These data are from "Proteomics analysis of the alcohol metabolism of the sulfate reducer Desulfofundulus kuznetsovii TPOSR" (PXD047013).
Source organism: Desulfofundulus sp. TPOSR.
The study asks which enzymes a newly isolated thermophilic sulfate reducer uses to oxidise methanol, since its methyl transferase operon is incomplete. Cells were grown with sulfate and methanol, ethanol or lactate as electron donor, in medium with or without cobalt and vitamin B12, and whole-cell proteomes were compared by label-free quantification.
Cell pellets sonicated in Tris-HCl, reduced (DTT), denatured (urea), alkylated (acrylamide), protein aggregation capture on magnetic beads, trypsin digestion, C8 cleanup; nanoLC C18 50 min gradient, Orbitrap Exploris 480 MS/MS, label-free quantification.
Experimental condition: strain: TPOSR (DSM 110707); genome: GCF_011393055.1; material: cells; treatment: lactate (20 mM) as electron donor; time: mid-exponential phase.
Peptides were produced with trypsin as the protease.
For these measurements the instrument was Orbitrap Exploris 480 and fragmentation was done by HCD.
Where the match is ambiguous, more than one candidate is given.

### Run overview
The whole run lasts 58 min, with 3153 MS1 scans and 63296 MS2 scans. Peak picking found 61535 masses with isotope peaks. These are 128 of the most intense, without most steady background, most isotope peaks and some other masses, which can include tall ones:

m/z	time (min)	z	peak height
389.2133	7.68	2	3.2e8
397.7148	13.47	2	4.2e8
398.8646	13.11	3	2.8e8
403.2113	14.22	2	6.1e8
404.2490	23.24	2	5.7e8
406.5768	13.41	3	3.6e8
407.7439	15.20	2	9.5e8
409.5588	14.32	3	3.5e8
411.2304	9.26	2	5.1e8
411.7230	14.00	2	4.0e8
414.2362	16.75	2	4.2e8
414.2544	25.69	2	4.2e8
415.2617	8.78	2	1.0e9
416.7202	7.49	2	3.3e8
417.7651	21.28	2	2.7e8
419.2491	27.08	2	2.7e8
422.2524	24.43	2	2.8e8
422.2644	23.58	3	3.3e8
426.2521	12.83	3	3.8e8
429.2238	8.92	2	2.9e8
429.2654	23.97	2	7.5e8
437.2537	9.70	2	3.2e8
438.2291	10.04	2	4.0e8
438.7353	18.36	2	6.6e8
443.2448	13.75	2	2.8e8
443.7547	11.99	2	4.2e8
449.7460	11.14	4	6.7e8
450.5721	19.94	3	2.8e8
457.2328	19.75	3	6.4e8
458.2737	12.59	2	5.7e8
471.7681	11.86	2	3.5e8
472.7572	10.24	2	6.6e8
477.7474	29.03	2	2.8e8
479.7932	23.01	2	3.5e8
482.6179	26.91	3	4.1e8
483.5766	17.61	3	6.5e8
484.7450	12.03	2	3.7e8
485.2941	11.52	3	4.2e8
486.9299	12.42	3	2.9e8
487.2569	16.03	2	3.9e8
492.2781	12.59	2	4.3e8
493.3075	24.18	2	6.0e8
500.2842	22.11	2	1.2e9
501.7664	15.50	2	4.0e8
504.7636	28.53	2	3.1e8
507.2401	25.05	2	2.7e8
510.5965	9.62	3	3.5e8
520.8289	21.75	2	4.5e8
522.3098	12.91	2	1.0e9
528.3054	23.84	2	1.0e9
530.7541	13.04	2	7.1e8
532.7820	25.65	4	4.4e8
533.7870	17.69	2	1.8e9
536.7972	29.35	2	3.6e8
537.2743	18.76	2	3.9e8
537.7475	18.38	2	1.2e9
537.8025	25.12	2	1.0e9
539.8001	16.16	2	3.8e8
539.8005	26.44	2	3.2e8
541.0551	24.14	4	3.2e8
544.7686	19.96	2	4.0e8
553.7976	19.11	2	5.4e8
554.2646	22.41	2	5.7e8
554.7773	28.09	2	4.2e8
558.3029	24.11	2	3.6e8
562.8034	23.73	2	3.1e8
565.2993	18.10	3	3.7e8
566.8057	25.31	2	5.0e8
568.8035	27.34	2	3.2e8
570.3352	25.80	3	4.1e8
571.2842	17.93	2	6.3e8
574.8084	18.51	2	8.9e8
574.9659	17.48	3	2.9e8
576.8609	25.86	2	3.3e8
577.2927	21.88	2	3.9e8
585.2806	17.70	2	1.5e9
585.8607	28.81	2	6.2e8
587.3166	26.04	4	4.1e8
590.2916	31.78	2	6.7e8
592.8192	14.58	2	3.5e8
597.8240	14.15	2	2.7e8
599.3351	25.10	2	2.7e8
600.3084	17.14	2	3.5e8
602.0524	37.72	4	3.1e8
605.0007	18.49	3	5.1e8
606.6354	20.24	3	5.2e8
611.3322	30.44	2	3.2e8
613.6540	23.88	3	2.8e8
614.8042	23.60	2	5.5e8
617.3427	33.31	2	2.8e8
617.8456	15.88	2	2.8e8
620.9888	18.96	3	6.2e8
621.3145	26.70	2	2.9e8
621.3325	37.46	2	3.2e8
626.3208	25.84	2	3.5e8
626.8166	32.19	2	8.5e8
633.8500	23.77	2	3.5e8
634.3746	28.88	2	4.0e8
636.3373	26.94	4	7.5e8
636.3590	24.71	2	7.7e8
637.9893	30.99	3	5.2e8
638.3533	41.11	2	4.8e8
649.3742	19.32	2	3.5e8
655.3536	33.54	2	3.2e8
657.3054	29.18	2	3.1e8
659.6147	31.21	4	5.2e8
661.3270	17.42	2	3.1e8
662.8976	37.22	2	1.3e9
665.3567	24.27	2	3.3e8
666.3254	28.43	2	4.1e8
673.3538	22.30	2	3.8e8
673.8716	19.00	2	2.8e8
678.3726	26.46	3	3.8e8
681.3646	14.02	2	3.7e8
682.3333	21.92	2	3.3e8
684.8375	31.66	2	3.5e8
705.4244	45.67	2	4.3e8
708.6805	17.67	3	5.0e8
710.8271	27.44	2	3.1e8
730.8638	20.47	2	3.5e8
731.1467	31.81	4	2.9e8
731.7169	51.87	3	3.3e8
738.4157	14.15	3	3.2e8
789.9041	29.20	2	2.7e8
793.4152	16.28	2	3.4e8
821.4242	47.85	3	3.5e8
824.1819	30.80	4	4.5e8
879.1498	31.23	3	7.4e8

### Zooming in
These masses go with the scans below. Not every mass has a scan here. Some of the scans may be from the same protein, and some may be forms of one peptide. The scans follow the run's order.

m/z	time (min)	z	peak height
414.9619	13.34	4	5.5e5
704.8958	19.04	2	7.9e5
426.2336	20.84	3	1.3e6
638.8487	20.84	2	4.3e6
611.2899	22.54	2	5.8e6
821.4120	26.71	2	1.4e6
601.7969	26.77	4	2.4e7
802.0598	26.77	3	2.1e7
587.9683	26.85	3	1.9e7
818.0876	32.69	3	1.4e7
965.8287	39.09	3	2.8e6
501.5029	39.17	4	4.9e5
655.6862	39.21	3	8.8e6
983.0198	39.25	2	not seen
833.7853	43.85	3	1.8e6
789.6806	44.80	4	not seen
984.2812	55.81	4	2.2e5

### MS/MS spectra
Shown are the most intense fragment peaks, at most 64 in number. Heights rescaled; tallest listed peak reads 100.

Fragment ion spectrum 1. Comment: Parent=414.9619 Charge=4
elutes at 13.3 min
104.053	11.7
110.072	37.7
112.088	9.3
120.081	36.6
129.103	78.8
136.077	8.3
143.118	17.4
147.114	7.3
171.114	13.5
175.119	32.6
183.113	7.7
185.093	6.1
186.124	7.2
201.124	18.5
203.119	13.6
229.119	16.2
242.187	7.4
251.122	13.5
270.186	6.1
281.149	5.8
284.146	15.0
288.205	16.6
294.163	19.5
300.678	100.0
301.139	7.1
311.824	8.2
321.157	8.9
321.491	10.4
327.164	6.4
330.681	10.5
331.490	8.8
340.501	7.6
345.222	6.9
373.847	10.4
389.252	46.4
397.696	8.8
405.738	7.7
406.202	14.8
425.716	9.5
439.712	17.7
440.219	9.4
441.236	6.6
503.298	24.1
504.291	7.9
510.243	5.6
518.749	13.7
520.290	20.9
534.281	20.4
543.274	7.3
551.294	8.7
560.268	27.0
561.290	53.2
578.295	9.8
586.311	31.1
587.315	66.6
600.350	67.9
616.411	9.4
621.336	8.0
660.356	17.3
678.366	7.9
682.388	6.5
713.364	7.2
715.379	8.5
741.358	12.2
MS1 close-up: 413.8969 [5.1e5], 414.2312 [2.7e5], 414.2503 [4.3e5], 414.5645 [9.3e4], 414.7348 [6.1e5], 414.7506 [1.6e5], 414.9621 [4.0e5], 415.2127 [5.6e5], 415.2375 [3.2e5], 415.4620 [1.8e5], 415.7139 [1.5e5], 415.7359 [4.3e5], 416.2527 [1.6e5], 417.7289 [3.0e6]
Peak labels:
y3 389.252
immonium H 110.072
immonium F 120.081
y1 175.119
b9-H2O++ 560.268
y4 520.290
b2 294.163
b6++ 439.712
y6-H2O 660.356
y2 288.205
y10+++ 406.202
b8++ 518.749
b5 741.358
immonium M 104.053
y6-H2O++ 330.681
b4 578.295
immonium R-NH3 112.088
immonium Y 136.077
y5 621.336
y6 678.366
y3-H2O++ 186.124
a5 713.364
b3 441.236
b7+++ 327.164
b8-NH3++ 510.243
Proposed sequence: RHFHYHTGTMTLR
Probability: 0.99
Source protein: Formate dehydrogenase (NADP) alpha subunit (SAMN02745219_03250, A0A1M6LVE9, Desulfofundulus thermosubterraneus)

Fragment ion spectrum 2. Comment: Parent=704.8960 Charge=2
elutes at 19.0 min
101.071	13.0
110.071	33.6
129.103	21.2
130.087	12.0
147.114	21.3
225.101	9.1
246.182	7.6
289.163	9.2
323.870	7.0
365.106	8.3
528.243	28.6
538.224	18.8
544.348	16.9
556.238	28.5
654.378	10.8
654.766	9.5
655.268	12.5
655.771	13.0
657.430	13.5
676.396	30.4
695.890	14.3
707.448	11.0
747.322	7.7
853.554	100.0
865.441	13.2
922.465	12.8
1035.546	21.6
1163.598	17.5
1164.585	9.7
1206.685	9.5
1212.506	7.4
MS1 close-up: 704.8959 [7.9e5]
Peak labels:
y8 853.554
immonium H 110.071
a5 528.243
b5 556.238
b10 1035.546
y1 147.114
y1-H2O 129.103
b5-H2O 538.224
b11 1163.598
y5 544.348
precursor-H2O++ 695.890
y6 657.430
b8 865.441
immonium Q 101.071
b9 922.465
y1-NH3 130.087
y12++ 654.378
y11 1206.685
y2 246.182
Proposed sequence: TTESHPVIGLQVK
Probability: 0.99
Source protein: Formate dehydrogenase (NADP) alpha subunit (SAMN02745219_03250, A0A1M6LVE9, Desulfofundulus thermosubterraneus)

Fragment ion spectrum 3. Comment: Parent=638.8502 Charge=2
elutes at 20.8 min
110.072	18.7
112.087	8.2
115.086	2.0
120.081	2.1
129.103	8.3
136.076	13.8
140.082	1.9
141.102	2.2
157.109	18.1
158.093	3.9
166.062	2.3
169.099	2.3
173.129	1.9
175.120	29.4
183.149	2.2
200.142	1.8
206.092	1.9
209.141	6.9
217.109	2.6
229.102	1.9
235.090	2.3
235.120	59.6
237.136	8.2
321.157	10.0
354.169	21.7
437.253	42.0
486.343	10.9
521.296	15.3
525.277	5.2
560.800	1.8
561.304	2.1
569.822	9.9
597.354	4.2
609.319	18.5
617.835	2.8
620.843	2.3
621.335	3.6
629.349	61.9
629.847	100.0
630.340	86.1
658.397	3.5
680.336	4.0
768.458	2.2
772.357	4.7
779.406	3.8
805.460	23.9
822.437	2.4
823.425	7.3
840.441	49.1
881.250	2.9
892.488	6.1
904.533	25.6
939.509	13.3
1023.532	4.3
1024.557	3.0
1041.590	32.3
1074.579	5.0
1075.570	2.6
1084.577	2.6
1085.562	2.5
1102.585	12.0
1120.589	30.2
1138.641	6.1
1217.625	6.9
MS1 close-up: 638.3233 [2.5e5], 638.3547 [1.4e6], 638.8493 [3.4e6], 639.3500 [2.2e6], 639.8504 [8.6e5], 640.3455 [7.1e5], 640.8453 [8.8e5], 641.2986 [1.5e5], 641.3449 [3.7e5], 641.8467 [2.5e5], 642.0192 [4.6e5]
Peak labels:
precursor-H2O++ 629.847
precursor-NH3++ 630.340
b8 840.441
y3 437.253
y10 1120.589
y1 175.120
y1-H2O 157.109
immonium Y 136.076
b9 939.509
b10 1102.585
y2-NH3 321.157
immonium R-NH3 112.087
b2-NH3 237.136
b8-NH3 823.425
y8 892.488
a10 1074.579
y9 1023.532
b5 597.354
y6 680.336
y1-NH3 158.093
y7 779.406
b10-H2O 1084.577
b10-NH3 1085.562
b8-H2O 822.437
y10++ M+1 561.304
internal-PM 229.102
y10++ 560.800
Proposed sequence: RPMLVAGDVYR
Probability: 0.99
Source protein: Signal recognition particle protein (ffh, A0A1M6KU80, Desulfofundulus thermosubterraneus)

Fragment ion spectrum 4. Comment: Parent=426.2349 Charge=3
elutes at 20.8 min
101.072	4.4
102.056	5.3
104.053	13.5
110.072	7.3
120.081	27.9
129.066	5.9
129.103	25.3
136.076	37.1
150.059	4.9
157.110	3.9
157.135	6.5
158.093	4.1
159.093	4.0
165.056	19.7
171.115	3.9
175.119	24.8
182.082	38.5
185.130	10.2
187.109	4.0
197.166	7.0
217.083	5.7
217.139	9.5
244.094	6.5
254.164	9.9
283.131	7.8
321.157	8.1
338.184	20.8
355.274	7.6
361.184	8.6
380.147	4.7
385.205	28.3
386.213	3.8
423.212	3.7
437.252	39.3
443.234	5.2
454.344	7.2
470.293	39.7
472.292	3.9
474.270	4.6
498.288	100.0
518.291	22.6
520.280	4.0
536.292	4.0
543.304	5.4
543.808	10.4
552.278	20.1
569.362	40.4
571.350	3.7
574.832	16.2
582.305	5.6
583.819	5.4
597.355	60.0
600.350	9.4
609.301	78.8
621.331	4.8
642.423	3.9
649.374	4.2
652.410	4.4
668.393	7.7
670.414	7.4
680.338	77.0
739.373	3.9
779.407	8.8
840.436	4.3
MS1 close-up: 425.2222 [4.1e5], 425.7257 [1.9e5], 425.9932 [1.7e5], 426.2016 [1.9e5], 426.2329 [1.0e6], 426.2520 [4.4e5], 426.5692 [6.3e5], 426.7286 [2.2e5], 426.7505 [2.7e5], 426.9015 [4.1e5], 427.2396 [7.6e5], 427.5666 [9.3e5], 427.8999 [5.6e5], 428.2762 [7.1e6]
Same neutral mass as scan 3, in a different charge state and at about the same time. Recurring here: that scan's b5, b8, y1, y3, y6 and y7.
Peak labels:
b4 498.288
y5 609.301
y6 680.338
b5 597.355
a5 569.362
a4 470.293
y3 437.252
immonium Y 136.076
b3 385.205
y1 175.119
y2 338.184
y4 552.278
immonium M 104.053
b2 254.164
y7 779.407
y2-NH3 321.157
b6 668.393
internal-AGD 244.094
internal-AG 129.066
internal-AG-CO 101.072
b8 840.436
y1-NH3 158.093
internal-VA 171.115
y1-H2O 157.110
Proposed sequence: RPMLVAGDVYR
Probability: 0.99
Source protein: Signal recognition particle protein (ffh, A0A1M6KU80, Desulfofundulus thermosubterraneus)

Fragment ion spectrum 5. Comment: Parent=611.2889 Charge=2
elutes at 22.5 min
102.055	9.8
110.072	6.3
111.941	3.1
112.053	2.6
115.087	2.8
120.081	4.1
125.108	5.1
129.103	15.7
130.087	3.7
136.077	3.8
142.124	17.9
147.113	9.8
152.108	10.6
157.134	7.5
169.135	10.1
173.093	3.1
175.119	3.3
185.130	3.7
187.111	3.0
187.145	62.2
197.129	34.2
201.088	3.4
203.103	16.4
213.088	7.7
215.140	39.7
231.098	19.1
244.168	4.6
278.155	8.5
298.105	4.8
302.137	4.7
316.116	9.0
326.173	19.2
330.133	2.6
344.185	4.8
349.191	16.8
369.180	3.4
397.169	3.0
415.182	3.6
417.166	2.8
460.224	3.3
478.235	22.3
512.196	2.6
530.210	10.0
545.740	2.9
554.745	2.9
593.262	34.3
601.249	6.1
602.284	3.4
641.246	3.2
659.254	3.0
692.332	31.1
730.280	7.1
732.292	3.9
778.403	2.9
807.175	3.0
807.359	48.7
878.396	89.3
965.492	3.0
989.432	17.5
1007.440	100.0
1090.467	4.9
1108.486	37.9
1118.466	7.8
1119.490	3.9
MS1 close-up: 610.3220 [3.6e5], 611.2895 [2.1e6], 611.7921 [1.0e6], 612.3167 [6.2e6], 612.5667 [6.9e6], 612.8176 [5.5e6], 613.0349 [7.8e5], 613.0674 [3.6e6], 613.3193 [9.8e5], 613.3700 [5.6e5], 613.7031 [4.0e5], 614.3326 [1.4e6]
Peak labels:
y9 1007.440
y8 878.396
a2 187.145
y7 807.359
b2 215.140
y10 1108.486
y5 593.262
b2-H2O 197.129
y6 692.332
y4 478.235
b3-H2O 326.173
internal-TE 231.098
y9-H2O 989.432
y3 349.191
internal-TE-CO 203.103
y1-H2O 129.103
y1 147.113
immonium E 102.055
internal-EAD 316.116
y2 278.155
internal-TE-H2O 213.088
b3 344.185
internal-EAD-H2O 298.105
internal-TEA 302.137
y1-NH3 130.087
internal-EADV 415.182
precursor-H2O++ 602.284
internal-EA 201.088
y4-H2O 460.224
internal-EA-CO 173.093
y10-H2O++ 545.740
y10++ 554.745
internal-TEAD 417.166
internal-DVD 330.133
Proposed sequence: LTEADVDEAMK
Probability: 0.99
Source protein: Signal recognition particle protein (ffh, A0A1M6KU80, Desulfofundulus thermosubterraneus)

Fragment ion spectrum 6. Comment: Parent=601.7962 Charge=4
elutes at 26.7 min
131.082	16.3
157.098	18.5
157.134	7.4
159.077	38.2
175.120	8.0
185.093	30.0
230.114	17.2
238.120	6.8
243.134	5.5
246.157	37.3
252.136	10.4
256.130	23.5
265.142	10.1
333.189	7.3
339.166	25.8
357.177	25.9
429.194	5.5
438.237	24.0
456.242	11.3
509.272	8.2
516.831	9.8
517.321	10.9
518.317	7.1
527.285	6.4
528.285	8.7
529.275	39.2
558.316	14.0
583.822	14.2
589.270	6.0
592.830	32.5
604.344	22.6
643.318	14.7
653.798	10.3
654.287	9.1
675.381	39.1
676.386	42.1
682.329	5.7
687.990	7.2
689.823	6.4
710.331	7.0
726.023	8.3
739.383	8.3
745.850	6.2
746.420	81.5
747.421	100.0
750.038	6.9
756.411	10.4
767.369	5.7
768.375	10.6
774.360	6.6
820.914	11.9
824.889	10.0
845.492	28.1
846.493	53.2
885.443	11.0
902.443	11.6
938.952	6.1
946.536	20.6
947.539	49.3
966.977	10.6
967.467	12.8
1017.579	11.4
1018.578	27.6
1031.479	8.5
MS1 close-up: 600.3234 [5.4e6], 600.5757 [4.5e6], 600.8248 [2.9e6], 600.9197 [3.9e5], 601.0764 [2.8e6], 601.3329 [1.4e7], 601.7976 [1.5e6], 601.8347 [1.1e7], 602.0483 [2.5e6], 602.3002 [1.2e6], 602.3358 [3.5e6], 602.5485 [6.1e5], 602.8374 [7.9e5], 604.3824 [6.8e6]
Peak labels:
y5 529.275
b2 159.077
y2 246.157
internal-EIN 357.177
internal-EIN-H2O 339.166
b3 230.114
a2 131.082
y6 643.318
y14++ 820.914
y15++ 902.443
y8 885.443
y20+++ 768.375
y16++ 966.977
y7 756.411
y5++ 265.142
b14++ 824.889
y17++ 1031.479
y13++ 739.383
y1 175.120
y17+++ 687.990
Proposed sequence: TGALEEYYGREHLEINPADAR
Probability: 0.99
Source protein: Formate dehydrogenase (NADP) alpha subunit (SAMN02745219_03250, A0A1M6LVE9, Desulfofundulus thermosubterraneus)

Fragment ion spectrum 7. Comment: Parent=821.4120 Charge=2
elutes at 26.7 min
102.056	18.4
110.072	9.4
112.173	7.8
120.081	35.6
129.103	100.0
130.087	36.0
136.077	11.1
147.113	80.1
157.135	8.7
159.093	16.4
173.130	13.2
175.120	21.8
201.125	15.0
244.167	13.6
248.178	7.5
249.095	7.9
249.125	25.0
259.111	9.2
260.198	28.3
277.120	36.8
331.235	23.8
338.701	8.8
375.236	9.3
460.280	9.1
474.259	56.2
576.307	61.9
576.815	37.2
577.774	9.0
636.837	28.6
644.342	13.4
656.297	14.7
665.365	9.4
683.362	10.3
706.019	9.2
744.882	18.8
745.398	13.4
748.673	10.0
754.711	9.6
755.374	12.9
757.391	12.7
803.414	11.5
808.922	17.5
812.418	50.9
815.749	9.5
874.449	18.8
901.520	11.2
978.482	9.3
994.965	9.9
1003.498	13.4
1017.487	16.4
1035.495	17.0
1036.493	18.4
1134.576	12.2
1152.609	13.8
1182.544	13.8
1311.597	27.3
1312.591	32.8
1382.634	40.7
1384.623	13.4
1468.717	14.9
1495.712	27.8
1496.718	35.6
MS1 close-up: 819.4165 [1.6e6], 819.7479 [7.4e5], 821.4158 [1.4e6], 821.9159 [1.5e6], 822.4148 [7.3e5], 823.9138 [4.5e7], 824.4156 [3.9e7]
Peak labels:
y1-H2O 129.103
y1 147.113
y10++ 576.307
precursor-H2O++ 812.418
b12 1382.634
b2 277.120
y1-NH3 130.087
immonium F 120.081
b13 M+1 1496.718
b11 M+1 1312.591
y2 260.198
b13 1495.712
b11 1311.597
a2 249.125
y3 331.235
a1 102.056
b9 M+1 1036.493
b9 1035.495
b9-H2O 1017.487
b11++ 656.297
b10 1182.544
y10-NH3 1134.576
y12++ 683.362
b2-H2O 259.111
y4 460.280
Proposed sequence: EFVDTRTEGFEALK
Probability: 0.99
Source protein: Formate dehydrogenase (NADP) alpha subunit (SAMN02745219_03250, A0A1M6LVE9, Desulfofundulus thermosubterraneus)

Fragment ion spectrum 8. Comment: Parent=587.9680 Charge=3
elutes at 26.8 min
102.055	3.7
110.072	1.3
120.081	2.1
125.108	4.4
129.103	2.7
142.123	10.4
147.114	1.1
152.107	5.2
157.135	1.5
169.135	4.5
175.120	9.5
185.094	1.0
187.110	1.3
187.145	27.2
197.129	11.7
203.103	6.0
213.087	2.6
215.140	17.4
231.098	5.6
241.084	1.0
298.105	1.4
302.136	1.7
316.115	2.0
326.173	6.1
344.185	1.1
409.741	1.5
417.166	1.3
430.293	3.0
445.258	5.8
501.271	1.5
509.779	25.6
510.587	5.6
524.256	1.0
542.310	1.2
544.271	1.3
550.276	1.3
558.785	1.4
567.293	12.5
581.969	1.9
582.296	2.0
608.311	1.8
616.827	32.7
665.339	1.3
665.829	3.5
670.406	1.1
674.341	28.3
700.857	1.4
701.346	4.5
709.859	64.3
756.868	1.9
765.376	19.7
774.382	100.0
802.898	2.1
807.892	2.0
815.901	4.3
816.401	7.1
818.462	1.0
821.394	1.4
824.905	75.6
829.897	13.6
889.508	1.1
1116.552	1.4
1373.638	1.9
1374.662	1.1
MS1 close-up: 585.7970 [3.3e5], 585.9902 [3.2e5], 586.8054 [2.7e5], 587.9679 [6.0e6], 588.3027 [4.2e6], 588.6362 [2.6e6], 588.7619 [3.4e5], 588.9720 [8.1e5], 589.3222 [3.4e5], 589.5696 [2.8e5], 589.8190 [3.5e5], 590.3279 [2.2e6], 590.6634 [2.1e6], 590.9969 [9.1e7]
Against scan 5, the neutral mass is about 540.32 Da heavier. The peaks in common include that scan's b2 and b3. Moved by the same mass, divided by the ion's charge: that scan's y3 to 889.508 (y7 here), y10++ to 824.905 (y14++ here).
Peak labels:
y13++ 774.382
y14++ 824.905
y12++ 709.859
y10++ 616.827
y11++ 674.341
a2 187.145
y8++ 509.779
y13-H2O++ 765.376
b2 215.140
y9++ 567.293
b2-H2O 197.129
y1 175.120
y14-H2O++ M+1 816.401
b3-H2O 326.173
internal-TE-CO 203.103
y7++ 445.258
internal-TE 231.098
y12-NH3++ 701.346
y14-H2O++ 815.901
immonium E 102.055
y11-NH3++ 665.829
y3 430.293
internal-TE-H2O 213.087
precursor-NH3+++ 582.296
internal-EAD 316.115
precursor-H2O+++ 581.969
y10-NH3++ 608.311
internal-TEA 302.136
y8-NH3++ 501.271
y6++ 409.741
y12-H2O++ 700.857
internal-EAD-H2O 298.105
y9-NH3 1116.552
y9-NH3++ 558.785
y11-H2O++ 665.339
internal-TEAD 417.166
y14+++ 550.276
y4-NH3 542.310
b3 344.185
y5-NH3 670.406
y7 889.508
Proposed sequence: LTEADVDEAMKEVRR
Probability: 0.99
Source protein: Signal recognition particle protein (ffh, A0A1M6KU80, Desulfofundulus thermosubterraneus)

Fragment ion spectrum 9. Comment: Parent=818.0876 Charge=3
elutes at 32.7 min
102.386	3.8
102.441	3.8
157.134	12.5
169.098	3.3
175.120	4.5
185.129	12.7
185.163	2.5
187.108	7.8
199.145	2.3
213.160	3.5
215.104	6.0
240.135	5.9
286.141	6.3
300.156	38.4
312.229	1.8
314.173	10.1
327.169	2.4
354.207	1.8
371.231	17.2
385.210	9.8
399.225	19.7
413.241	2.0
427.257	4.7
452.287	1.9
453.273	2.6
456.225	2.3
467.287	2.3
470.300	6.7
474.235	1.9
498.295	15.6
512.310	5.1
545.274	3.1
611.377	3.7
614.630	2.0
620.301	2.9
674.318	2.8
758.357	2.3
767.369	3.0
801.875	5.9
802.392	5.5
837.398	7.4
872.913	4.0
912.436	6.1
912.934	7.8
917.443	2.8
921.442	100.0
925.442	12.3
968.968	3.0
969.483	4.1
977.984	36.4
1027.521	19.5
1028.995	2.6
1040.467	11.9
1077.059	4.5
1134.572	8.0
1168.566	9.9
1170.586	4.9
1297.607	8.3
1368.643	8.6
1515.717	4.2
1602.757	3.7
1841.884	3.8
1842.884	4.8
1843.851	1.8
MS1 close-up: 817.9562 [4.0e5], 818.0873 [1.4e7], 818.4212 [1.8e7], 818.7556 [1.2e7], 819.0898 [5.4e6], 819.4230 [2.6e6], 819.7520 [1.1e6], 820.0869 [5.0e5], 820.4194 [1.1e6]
Peak labels:
y17++ 921.442
b3 300.156
y18++ 977.984
b4 399.225
y19++ 1027.521
a4 371.231
b5 498.295
b2 185.129
a2 157.134
y8 925.442
y9 1040.467
internal-DVV 314.173
y10 1168.566
internal-ADVV 385.210
y12 1368.643
y11 1297.607
y21++ 1134.572
internal-DV-CO 187.108
y17-NH3++ 912.934
y15++ 837.398
a5 470.300
internal-ADV 286.141
y17-H2O++ 912.436
internal-DV 215.104
internal-PAA 240.135
y14++ 801.875
y17 M+1 1842.884
internal-DVVL 427.257
y1 175.120
y20++ 1077.059
y13 1515.717
y18-NH3++ 969.483
y16++ 872.913
y17 1841.884
b6 611.377
y14 1602.757
internal-VL 213.160
internal-PA 169.098
internal-PAASFA 545.274
y6 767.369
y18-H2O++ 968.968
y5 620.301
internal-PAAS 327.169
internal-VV 199.145
y13++ 758.357
internal-PAASF 474.235
internal-VVL 312.229
Proposed sequence: LADVVLPAASFAEKDGTFTNTER
Probability: 0.99
Source protein: Formate dehydrogenase (NADP) alpha subunit (SAMN02745219_03250, A0A1M6LVE9, Desulfofundulus thermosubterraneus)

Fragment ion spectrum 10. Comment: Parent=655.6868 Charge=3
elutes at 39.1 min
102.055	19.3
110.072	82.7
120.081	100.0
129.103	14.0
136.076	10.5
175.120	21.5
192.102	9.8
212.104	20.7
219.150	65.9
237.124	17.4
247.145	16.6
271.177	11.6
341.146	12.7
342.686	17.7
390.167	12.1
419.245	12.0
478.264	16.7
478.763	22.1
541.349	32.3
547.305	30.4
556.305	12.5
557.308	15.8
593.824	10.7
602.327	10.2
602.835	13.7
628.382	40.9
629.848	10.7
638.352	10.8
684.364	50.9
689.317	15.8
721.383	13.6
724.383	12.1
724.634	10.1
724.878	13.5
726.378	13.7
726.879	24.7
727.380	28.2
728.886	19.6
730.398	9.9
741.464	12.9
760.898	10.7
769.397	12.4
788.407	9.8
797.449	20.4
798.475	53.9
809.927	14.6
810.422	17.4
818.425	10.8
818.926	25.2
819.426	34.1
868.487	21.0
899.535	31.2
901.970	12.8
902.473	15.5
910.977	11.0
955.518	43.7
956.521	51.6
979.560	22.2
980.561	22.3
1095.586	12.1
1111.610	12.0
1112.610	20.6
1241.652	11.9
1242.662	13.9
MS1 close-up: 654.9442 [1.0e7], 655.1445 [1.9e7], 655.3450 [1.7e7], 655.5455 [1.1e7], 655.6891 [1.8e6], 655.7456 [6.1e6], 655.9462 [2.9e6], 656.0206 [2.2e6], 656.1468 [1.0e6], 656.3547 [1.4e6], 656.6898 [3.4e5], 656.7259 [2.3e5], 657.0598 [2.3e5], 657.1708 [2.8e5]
Peak labels:
y6 628.382
y5 541.349
y9 899.535
y1 175.120
immonium E 102.055
a2 237.124
y7 741.464
y5++ 271.177
immonium Y 136.076
Proposed sequence: YTPEYVAEITGISPGVIR
Probability: 0.90
Source protein: Formate dehydrogenase (NADP) alpha subunit (SAMN02745219_03250, A0A1M6LVE9, Desulfofundulus thermosubterraneus)

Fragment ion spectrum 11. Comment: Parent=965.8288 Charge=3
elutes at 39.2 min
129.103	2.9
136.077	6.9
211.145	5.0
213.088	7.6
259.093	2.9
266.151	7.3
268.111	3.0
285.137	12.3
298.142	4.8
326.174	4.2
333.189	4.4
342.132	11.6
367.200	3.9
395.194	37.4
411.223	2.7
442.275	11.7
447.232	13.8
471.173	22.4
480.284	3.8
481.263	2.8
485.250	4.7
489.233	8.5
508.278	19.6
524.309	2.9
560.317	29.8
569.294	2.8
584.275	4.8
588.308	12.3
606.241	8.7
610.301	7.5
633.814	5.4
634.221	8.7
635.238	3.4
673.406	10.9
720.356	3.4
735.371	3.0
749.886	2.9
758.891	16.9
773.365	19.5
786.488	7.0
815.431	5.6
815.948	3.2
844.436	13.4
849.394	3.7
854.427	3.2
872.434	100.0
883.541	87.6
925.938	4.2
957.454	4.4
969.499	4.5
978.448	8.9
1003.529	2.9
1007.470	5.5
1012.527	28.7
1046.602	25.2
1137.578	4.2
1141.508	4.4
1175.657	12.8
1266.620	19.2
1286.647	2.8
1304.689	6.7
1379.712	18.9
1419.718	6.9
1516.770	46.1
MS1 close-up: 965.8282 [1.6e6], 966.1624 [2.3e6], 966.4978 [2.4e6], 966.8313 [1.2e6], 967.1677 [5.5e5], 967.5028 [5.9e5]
Peak labels:
b7 872.434
y8 883.541
y13 1516.770
internal-PPAE 395.194
y5 560.317
y18++ 1012.527
y9 1046.602
internal-PDEE 471.173
internal-PPAEL 508.278
b6 773.365
b11 1266.620
b12 1379.712
y13++ 758.891
y4 447.232
a7 844.436
y10 1175.657
internal-PVEYV 588.308
b2 285.137
y8++ 442.275
internal-PDE 342.132
y6 673.406
internal-PVEY 489.233
internal-PD 213.088
b5 610.301
internal-PPA 266.151
y7 786.488
immonium Y 136.077
y12 1419.718
y11 1304.689
y14++ 815.431
b11++ 633.814
internal-LP 211.145
internal-PAE 298.142
b8++ 485.250
y3 333.189
internal-PVE 326.174
b10 1137.578
b7-H2O 854.427
y13-H2O++ 749.886
internal-EE 259.093
y18-H2O++ 1003.529
b10++ 569.294
b4 481.263
internal-PAEL 411.223
Proposed sequence: FHPVEYVPPAELPDEEYPLILNTGR
Probability: 0.99
Source protein: Formate dehydrogenase (NADP) alpha subunit (SAMN02745219_03250, A0A1M6LVE9, Desulfofundulus thermosubterraneus)

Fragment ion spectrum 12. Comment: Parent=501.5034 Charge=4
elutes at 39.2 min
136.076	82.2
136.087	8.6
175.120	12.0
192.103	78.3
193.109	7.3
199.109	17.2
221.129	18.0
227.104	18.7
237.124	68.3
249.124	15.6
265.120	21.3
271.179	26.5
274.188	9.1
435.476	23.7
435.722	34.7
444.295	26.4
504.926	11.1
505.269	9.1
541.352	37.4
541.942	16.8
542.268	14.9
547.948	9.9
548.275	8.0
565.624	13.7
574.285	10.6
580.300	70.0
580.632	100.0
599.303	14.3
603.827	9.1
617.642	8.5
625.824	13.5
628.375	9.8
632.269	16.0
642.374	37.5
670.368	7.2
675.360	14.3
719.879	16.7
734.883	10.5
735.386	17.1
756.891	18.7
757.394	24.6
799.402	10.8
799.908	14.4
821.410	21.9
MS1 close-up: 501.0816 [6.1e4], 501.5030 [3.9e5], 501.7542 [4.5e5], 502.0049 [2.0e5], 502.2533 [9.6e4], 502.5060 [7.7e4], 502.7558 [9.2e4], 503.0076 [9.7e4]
Compared with scan 10, this peptide measures about 37.95 Da heavier. Recurring here: that scan's y1, y5, y5++ and y6.
Peak labels:
immonium Y 136.076
a2 237.124
y5 541.352
y5++ 271.179
y4 444.295
y14++ M+1 757.394
y16++++ 435.476
y15++ 821.410
b2 265.120
y14++ 756.891
y13++ 675.360
y12++ 625.824
y1 175.120
y6 628.375
Proposed sequence: YTPEYVAEITGISPGVIR + a calcium ion in place of two protons (+37.947 Da) (site open)
Probability: 0.90
Source protein: Formate dehydrogenase (NADP) alpha subunit (SAMN02745219_03250, A0A1M6LVE9, Desulfofundulus thermosubterraneus)

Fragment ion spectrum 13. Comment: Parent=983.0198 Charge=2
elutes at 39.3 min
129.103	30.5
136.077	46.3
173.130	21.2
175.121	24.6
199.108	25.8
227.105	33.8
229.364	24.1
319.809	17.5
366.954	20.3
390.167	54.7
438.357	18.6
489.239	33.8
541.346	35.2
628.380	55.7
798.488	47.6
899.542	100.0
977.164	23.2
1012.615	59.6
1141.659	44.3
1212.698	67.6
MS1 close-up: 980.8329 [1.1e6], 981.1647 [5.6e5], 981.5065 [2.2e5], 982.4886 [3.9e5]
The same neutral mass as scan 10, in a different charge state and at about the same time. Recurring here: scan 10's y1, y5, y6 and y9.
Peak labels:
y9 899.542
y12 1212.698
y10 1012.615
y6 628.380
internal-PEY 390.167
y8 798.488
immonium Y 136.077
y11 1141.659
y5 541.346
internal-PEYV 489.239
internal-PE 227.105
internal-TP 199.108
y1 175.121
Proposed sequence: YTPEYVAEITGISPGVIR
Probability: 0.90
Source protein: Formate dehydrogenase (NADP) alpha subunit (SAMN02745219_03250, A0A1M6LVE9, Desulfofundulus thermosubterraneus)

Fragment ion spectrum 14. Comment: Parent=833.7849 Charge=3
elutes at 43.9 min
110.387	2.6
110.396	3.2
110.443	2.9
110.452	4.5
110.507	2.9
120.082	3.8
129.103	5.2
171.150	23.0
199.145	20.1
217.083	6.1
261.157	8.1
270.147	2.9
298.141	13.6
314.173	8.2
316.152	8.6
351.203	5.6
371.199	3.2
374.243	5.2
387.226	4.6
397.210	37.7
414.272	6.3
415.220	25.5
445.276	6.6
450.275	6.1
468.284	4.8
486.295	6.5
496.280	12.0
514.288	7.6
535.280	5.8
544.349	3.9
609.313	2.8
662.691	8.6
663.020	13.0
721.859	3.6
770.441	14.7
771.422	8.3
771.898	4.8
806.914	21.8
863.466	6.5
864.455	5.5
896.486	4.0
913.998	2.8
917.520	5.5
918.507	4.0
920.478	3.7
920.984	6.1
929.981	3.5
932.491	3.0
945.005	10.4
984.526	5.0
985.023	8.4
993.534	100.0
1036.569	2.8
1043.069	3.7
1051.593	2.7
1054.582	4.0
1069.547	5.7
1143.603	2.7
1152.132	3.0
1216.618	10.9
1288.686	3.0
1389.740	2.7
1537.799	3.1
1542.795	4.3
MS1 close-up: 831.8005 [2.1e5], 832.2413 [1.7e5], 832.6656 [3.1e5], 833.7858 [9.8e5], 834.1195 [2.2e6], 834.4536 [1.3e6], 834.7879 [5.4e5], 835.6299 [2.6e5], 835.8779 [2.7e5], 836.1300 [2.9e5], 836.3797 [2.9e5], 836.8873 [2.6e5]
Peak labels:
y18++ 993.534
b4-H2O 397.210
b4 415.220
a2 171.150
b2 199.145
y7 770.441
internal-VDT-H2O 298.141
b5-H2O 496.280
y17++ 945.005
internal-VDT 316.152
y18-NH3++ 985.023
b3 314.173
y2 261.157
b5 514.288
y4 445.276
a5 486.295
internal-DT 217.083
internal-PPGVV 450.275
internal-VPPG 351.203
y8 917.520
y1-H2O 129.103
y3 374.243
y18-H2O++ 984.526
a4 387.226
y16++ 896.486
y9 1054.582
y5 544.349
immonium F 120.082
y19++ 1043.069
y11 1288.686
y9-H2O 1036.569
b17++ 913.998
y12 1389.740
Proposed sequence: VVDTVPPGVVFTSFHFPEVAINK
Probability: 0.99
Source protein: Formate dehydrogenase (NADP) alpha subunit (SAMN02745219_03250, A0A1M6LVE9, Desulfofundulus thermosubterraneus)

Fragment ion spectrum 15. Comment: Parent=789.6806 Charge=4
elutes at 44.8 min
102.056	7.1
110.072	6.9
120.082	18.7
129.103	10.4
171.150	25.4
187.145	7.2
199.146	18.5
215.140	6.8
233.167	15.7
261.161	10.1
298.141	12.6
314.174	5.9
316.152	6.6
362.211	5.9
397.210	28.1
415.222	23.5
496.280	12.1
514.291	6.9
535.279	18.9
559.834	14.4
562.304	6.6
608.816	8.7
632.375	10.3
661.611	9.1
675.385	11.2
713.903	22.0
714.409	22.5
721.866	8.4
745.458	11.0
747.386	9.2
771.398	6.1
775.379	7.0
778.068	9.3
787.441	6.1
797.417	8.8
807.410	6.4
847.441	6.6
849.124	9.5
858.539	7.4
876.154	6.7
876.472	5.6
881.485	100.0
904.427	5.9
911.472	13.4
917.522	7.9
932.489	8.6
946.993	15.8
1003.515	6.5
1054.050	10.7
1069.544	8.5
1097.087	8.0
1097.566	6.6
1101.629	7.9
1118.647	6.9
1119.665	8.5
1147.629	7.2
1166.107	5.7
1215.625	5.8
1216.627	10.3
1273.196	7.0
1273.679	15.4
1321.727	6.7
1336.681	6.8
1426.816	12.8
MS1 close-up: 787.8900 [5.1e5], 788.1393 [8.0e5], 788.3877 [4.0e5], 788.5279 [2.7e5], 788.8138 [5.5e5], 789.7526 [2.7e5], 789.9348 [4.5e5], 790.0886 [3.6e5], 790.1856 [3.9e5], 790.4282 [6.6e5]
Relative to scan 14, this peptide measures about 656.36 Da heavier. The peaks in common include scan 14's b2, b3, b4 and b5. Moved by the same mass, divided by the ion's charge: scan 14's y2 to 917.522 (y8 here), y7 to 1426.816 (y13 here), y17++ to 1273.196 (y23++ here), y18++ to 1321.727 (y24++ here).
Peak labels:
y24+++ 881.485
b4-H2O 397.210
a2 171.150
b4 415.222
y13++ M+1 714.409
y13++ 713.903
immonium F 120.082
b2 199.146
y13 1426.816
internal-VDT-H2O 298.141
b5-H2O 496.280
y6 675.385
y23+++ 849.124
y19++ 1097.087
y8 917.522
internal-LT-CO 187.145
immonium E 102.056
y23++ 1273.196
immonium H 110.072
b5 514.291
internal-LT 215.140
y24++ 1321.727
internal-VDT 316.152
y5 562.304
y14++ 787.441
b3 314.174
Proposed sequence: VVDTVPPGVVFTSFHFPEVAINKLTNTAR
Probability: 0.90
Source protein: Formate dehydrogenase (NADP) alpha subunit (SAMN02745219_03250, A0A1M6LVE9, Desulfofundulus thermosubterraneus)

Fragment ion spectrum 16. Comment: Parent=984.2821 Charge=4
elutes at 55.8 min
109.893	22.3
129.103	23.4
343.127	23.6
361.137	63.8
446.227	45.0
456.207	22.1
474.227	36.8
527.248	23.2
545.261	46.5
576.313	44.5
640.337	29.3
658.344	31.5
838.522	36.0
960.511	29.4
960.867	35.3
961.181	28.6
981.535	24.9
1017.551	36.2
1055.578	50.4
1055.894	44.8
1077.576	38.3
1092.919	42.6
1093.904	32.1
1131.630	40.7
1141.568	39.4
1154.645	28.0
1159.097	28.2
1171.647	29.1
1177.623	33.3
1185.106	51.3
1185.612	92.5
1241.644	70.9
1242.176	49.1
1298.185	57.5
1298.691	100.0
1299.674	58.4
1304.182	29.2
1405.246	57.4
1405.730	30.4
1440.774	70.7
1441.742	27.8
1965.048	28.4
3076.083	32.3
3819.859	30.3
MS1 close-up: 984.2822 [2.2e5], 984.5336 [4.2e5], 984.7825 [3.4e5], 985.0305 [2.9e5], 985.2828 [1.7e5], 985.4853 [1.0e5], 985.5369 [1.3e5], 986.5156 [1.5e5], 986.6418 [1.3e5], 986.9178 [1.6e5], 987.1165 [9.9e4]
Peak labels:
y23++ M+1 1298.691
y21++ M+1 1185.612
y22++ 1241.644
b4 361.137
y23++ 1298.185
y21++ 1185.106
b11 1055.578
b6 545.261
a5 446.227
y10++ 576.313
y30+++ 1092.919
y20++ 1141.568
b5 474.227
b7 658.344
y26+++ 960.511
b7-H2O 640.337
b4-H2O 343.127
y1-H2O 129.103
b6-H2O 527.248
b5-H2O 456.207
Proposed sequence: SGTDIALLNGLANVIISEGLVNKEFVDTRTEGFEALK
Probability: 0.90
Source protein: Formate dehydrogenase (NADP) alpha subunit (SAMN02745219_03250, A0A1M6LVE9, Desulfofundulus thermosubterraneus)

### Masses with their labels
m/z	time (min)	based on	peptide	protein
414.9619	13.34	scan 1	RHFHYHTGTMTLR	Formate dehydrogenase (NADP) alpha subunit (A0A1M6LVE9)
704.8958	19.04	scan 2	TTESHPVIGLQVK	Formate dehydrogenase (NADP) alpha subunit (A0A1M6LVE9)
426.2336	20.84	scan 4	RPMLVAGDVYR	ffh
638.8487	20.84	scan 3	RPMLVAGDVYR	ffh
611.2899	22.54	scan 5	LTEADVDEAMK	ffh
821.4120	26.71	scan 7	EFVDTRTEGFEALK	Formate dehydrogenase (NADP) alpha subunit (A0A1M6LVE9)
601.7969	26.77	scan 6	TGALEEYYGREHLEINPADAR	Formate dehydrogenase (NADP) alpha subunit (A0A1M6LVE9)
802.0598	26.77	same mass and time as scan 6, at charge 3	TGALEEYYGREHLEINPADAR	Formate dehydrogenase (NADP) alpha subunit (A0A1M6LVE9)
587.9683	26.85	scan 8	LTEADVDEAMKEVRR	ffh
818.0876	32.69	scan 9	LADVVLPAASFAEKDGTFTNTER	Formate dehydrogenase (NADP) alpha subunit (A0A1M6LVE9)
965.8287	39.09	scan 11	FHPVEYVPPAELPDEEYPLILNTGR	Formate dehydrogenase (NADP) alpha subunit (A0A1M6LVE9)
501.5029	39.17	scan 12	YTPEYVAEITGISPGVIR + a calcium ion in place of two protons (+37.947 Da) (site open)	Formate dehydrogenase (NADP) alpha subunit (A0A1M6LVE9)
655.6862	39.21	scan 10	YTPEYVAEITGISPGVIR	Formate dehydrogenase (NADP) alpha subunit (A0A1M6LVE9)
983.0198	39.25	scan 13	YTPEYVAEITGISPGVIR	Formate dehydrogenase (NADP) alpha subunit (A0A1M6LVE9)
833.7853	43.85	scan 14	VVDTVPPGVVFTSFHFPEVAINK	Formate dehydrogenase (NADP) alpha subunit (A0A1M6LVE9)
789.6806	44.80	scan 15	VVDTVPPGVVFTSFHFPEVAINKLTNTAR	Formate dehydrogenase (NADP) alpha subunit (A0A1M6LVE9)
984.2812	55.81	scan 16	SGTDIALLNGLANVIISEGLVNKEFVDTRTEGFEALK	Formate dehydrogenase (NADP) alpha subunit (A0A1M6LVE9)

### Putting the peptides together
- Scans 1, 2, 6, 7, 9, 10, 11, 12, 13, 14, 15 and 16: 10 peptides of Formate dehydrogenase (NADP) alpha subunit (SAMN02745219_03250, A0A1M6LVE9, Desulfofundulus thermosubterraneus). These scans cover residues 21-33, 64-100, 106-123, 282-304, 396-454 and 479-507 of its 527 residues.
- Scans 3, 4, 5 and 8: 3 peptides of Signal recognition particle protein (ffh, A0A1M6KU80, Desulfofundulus thermosubterraneus). These scans cover residues 14-28 and 122-132 of its 447 residues.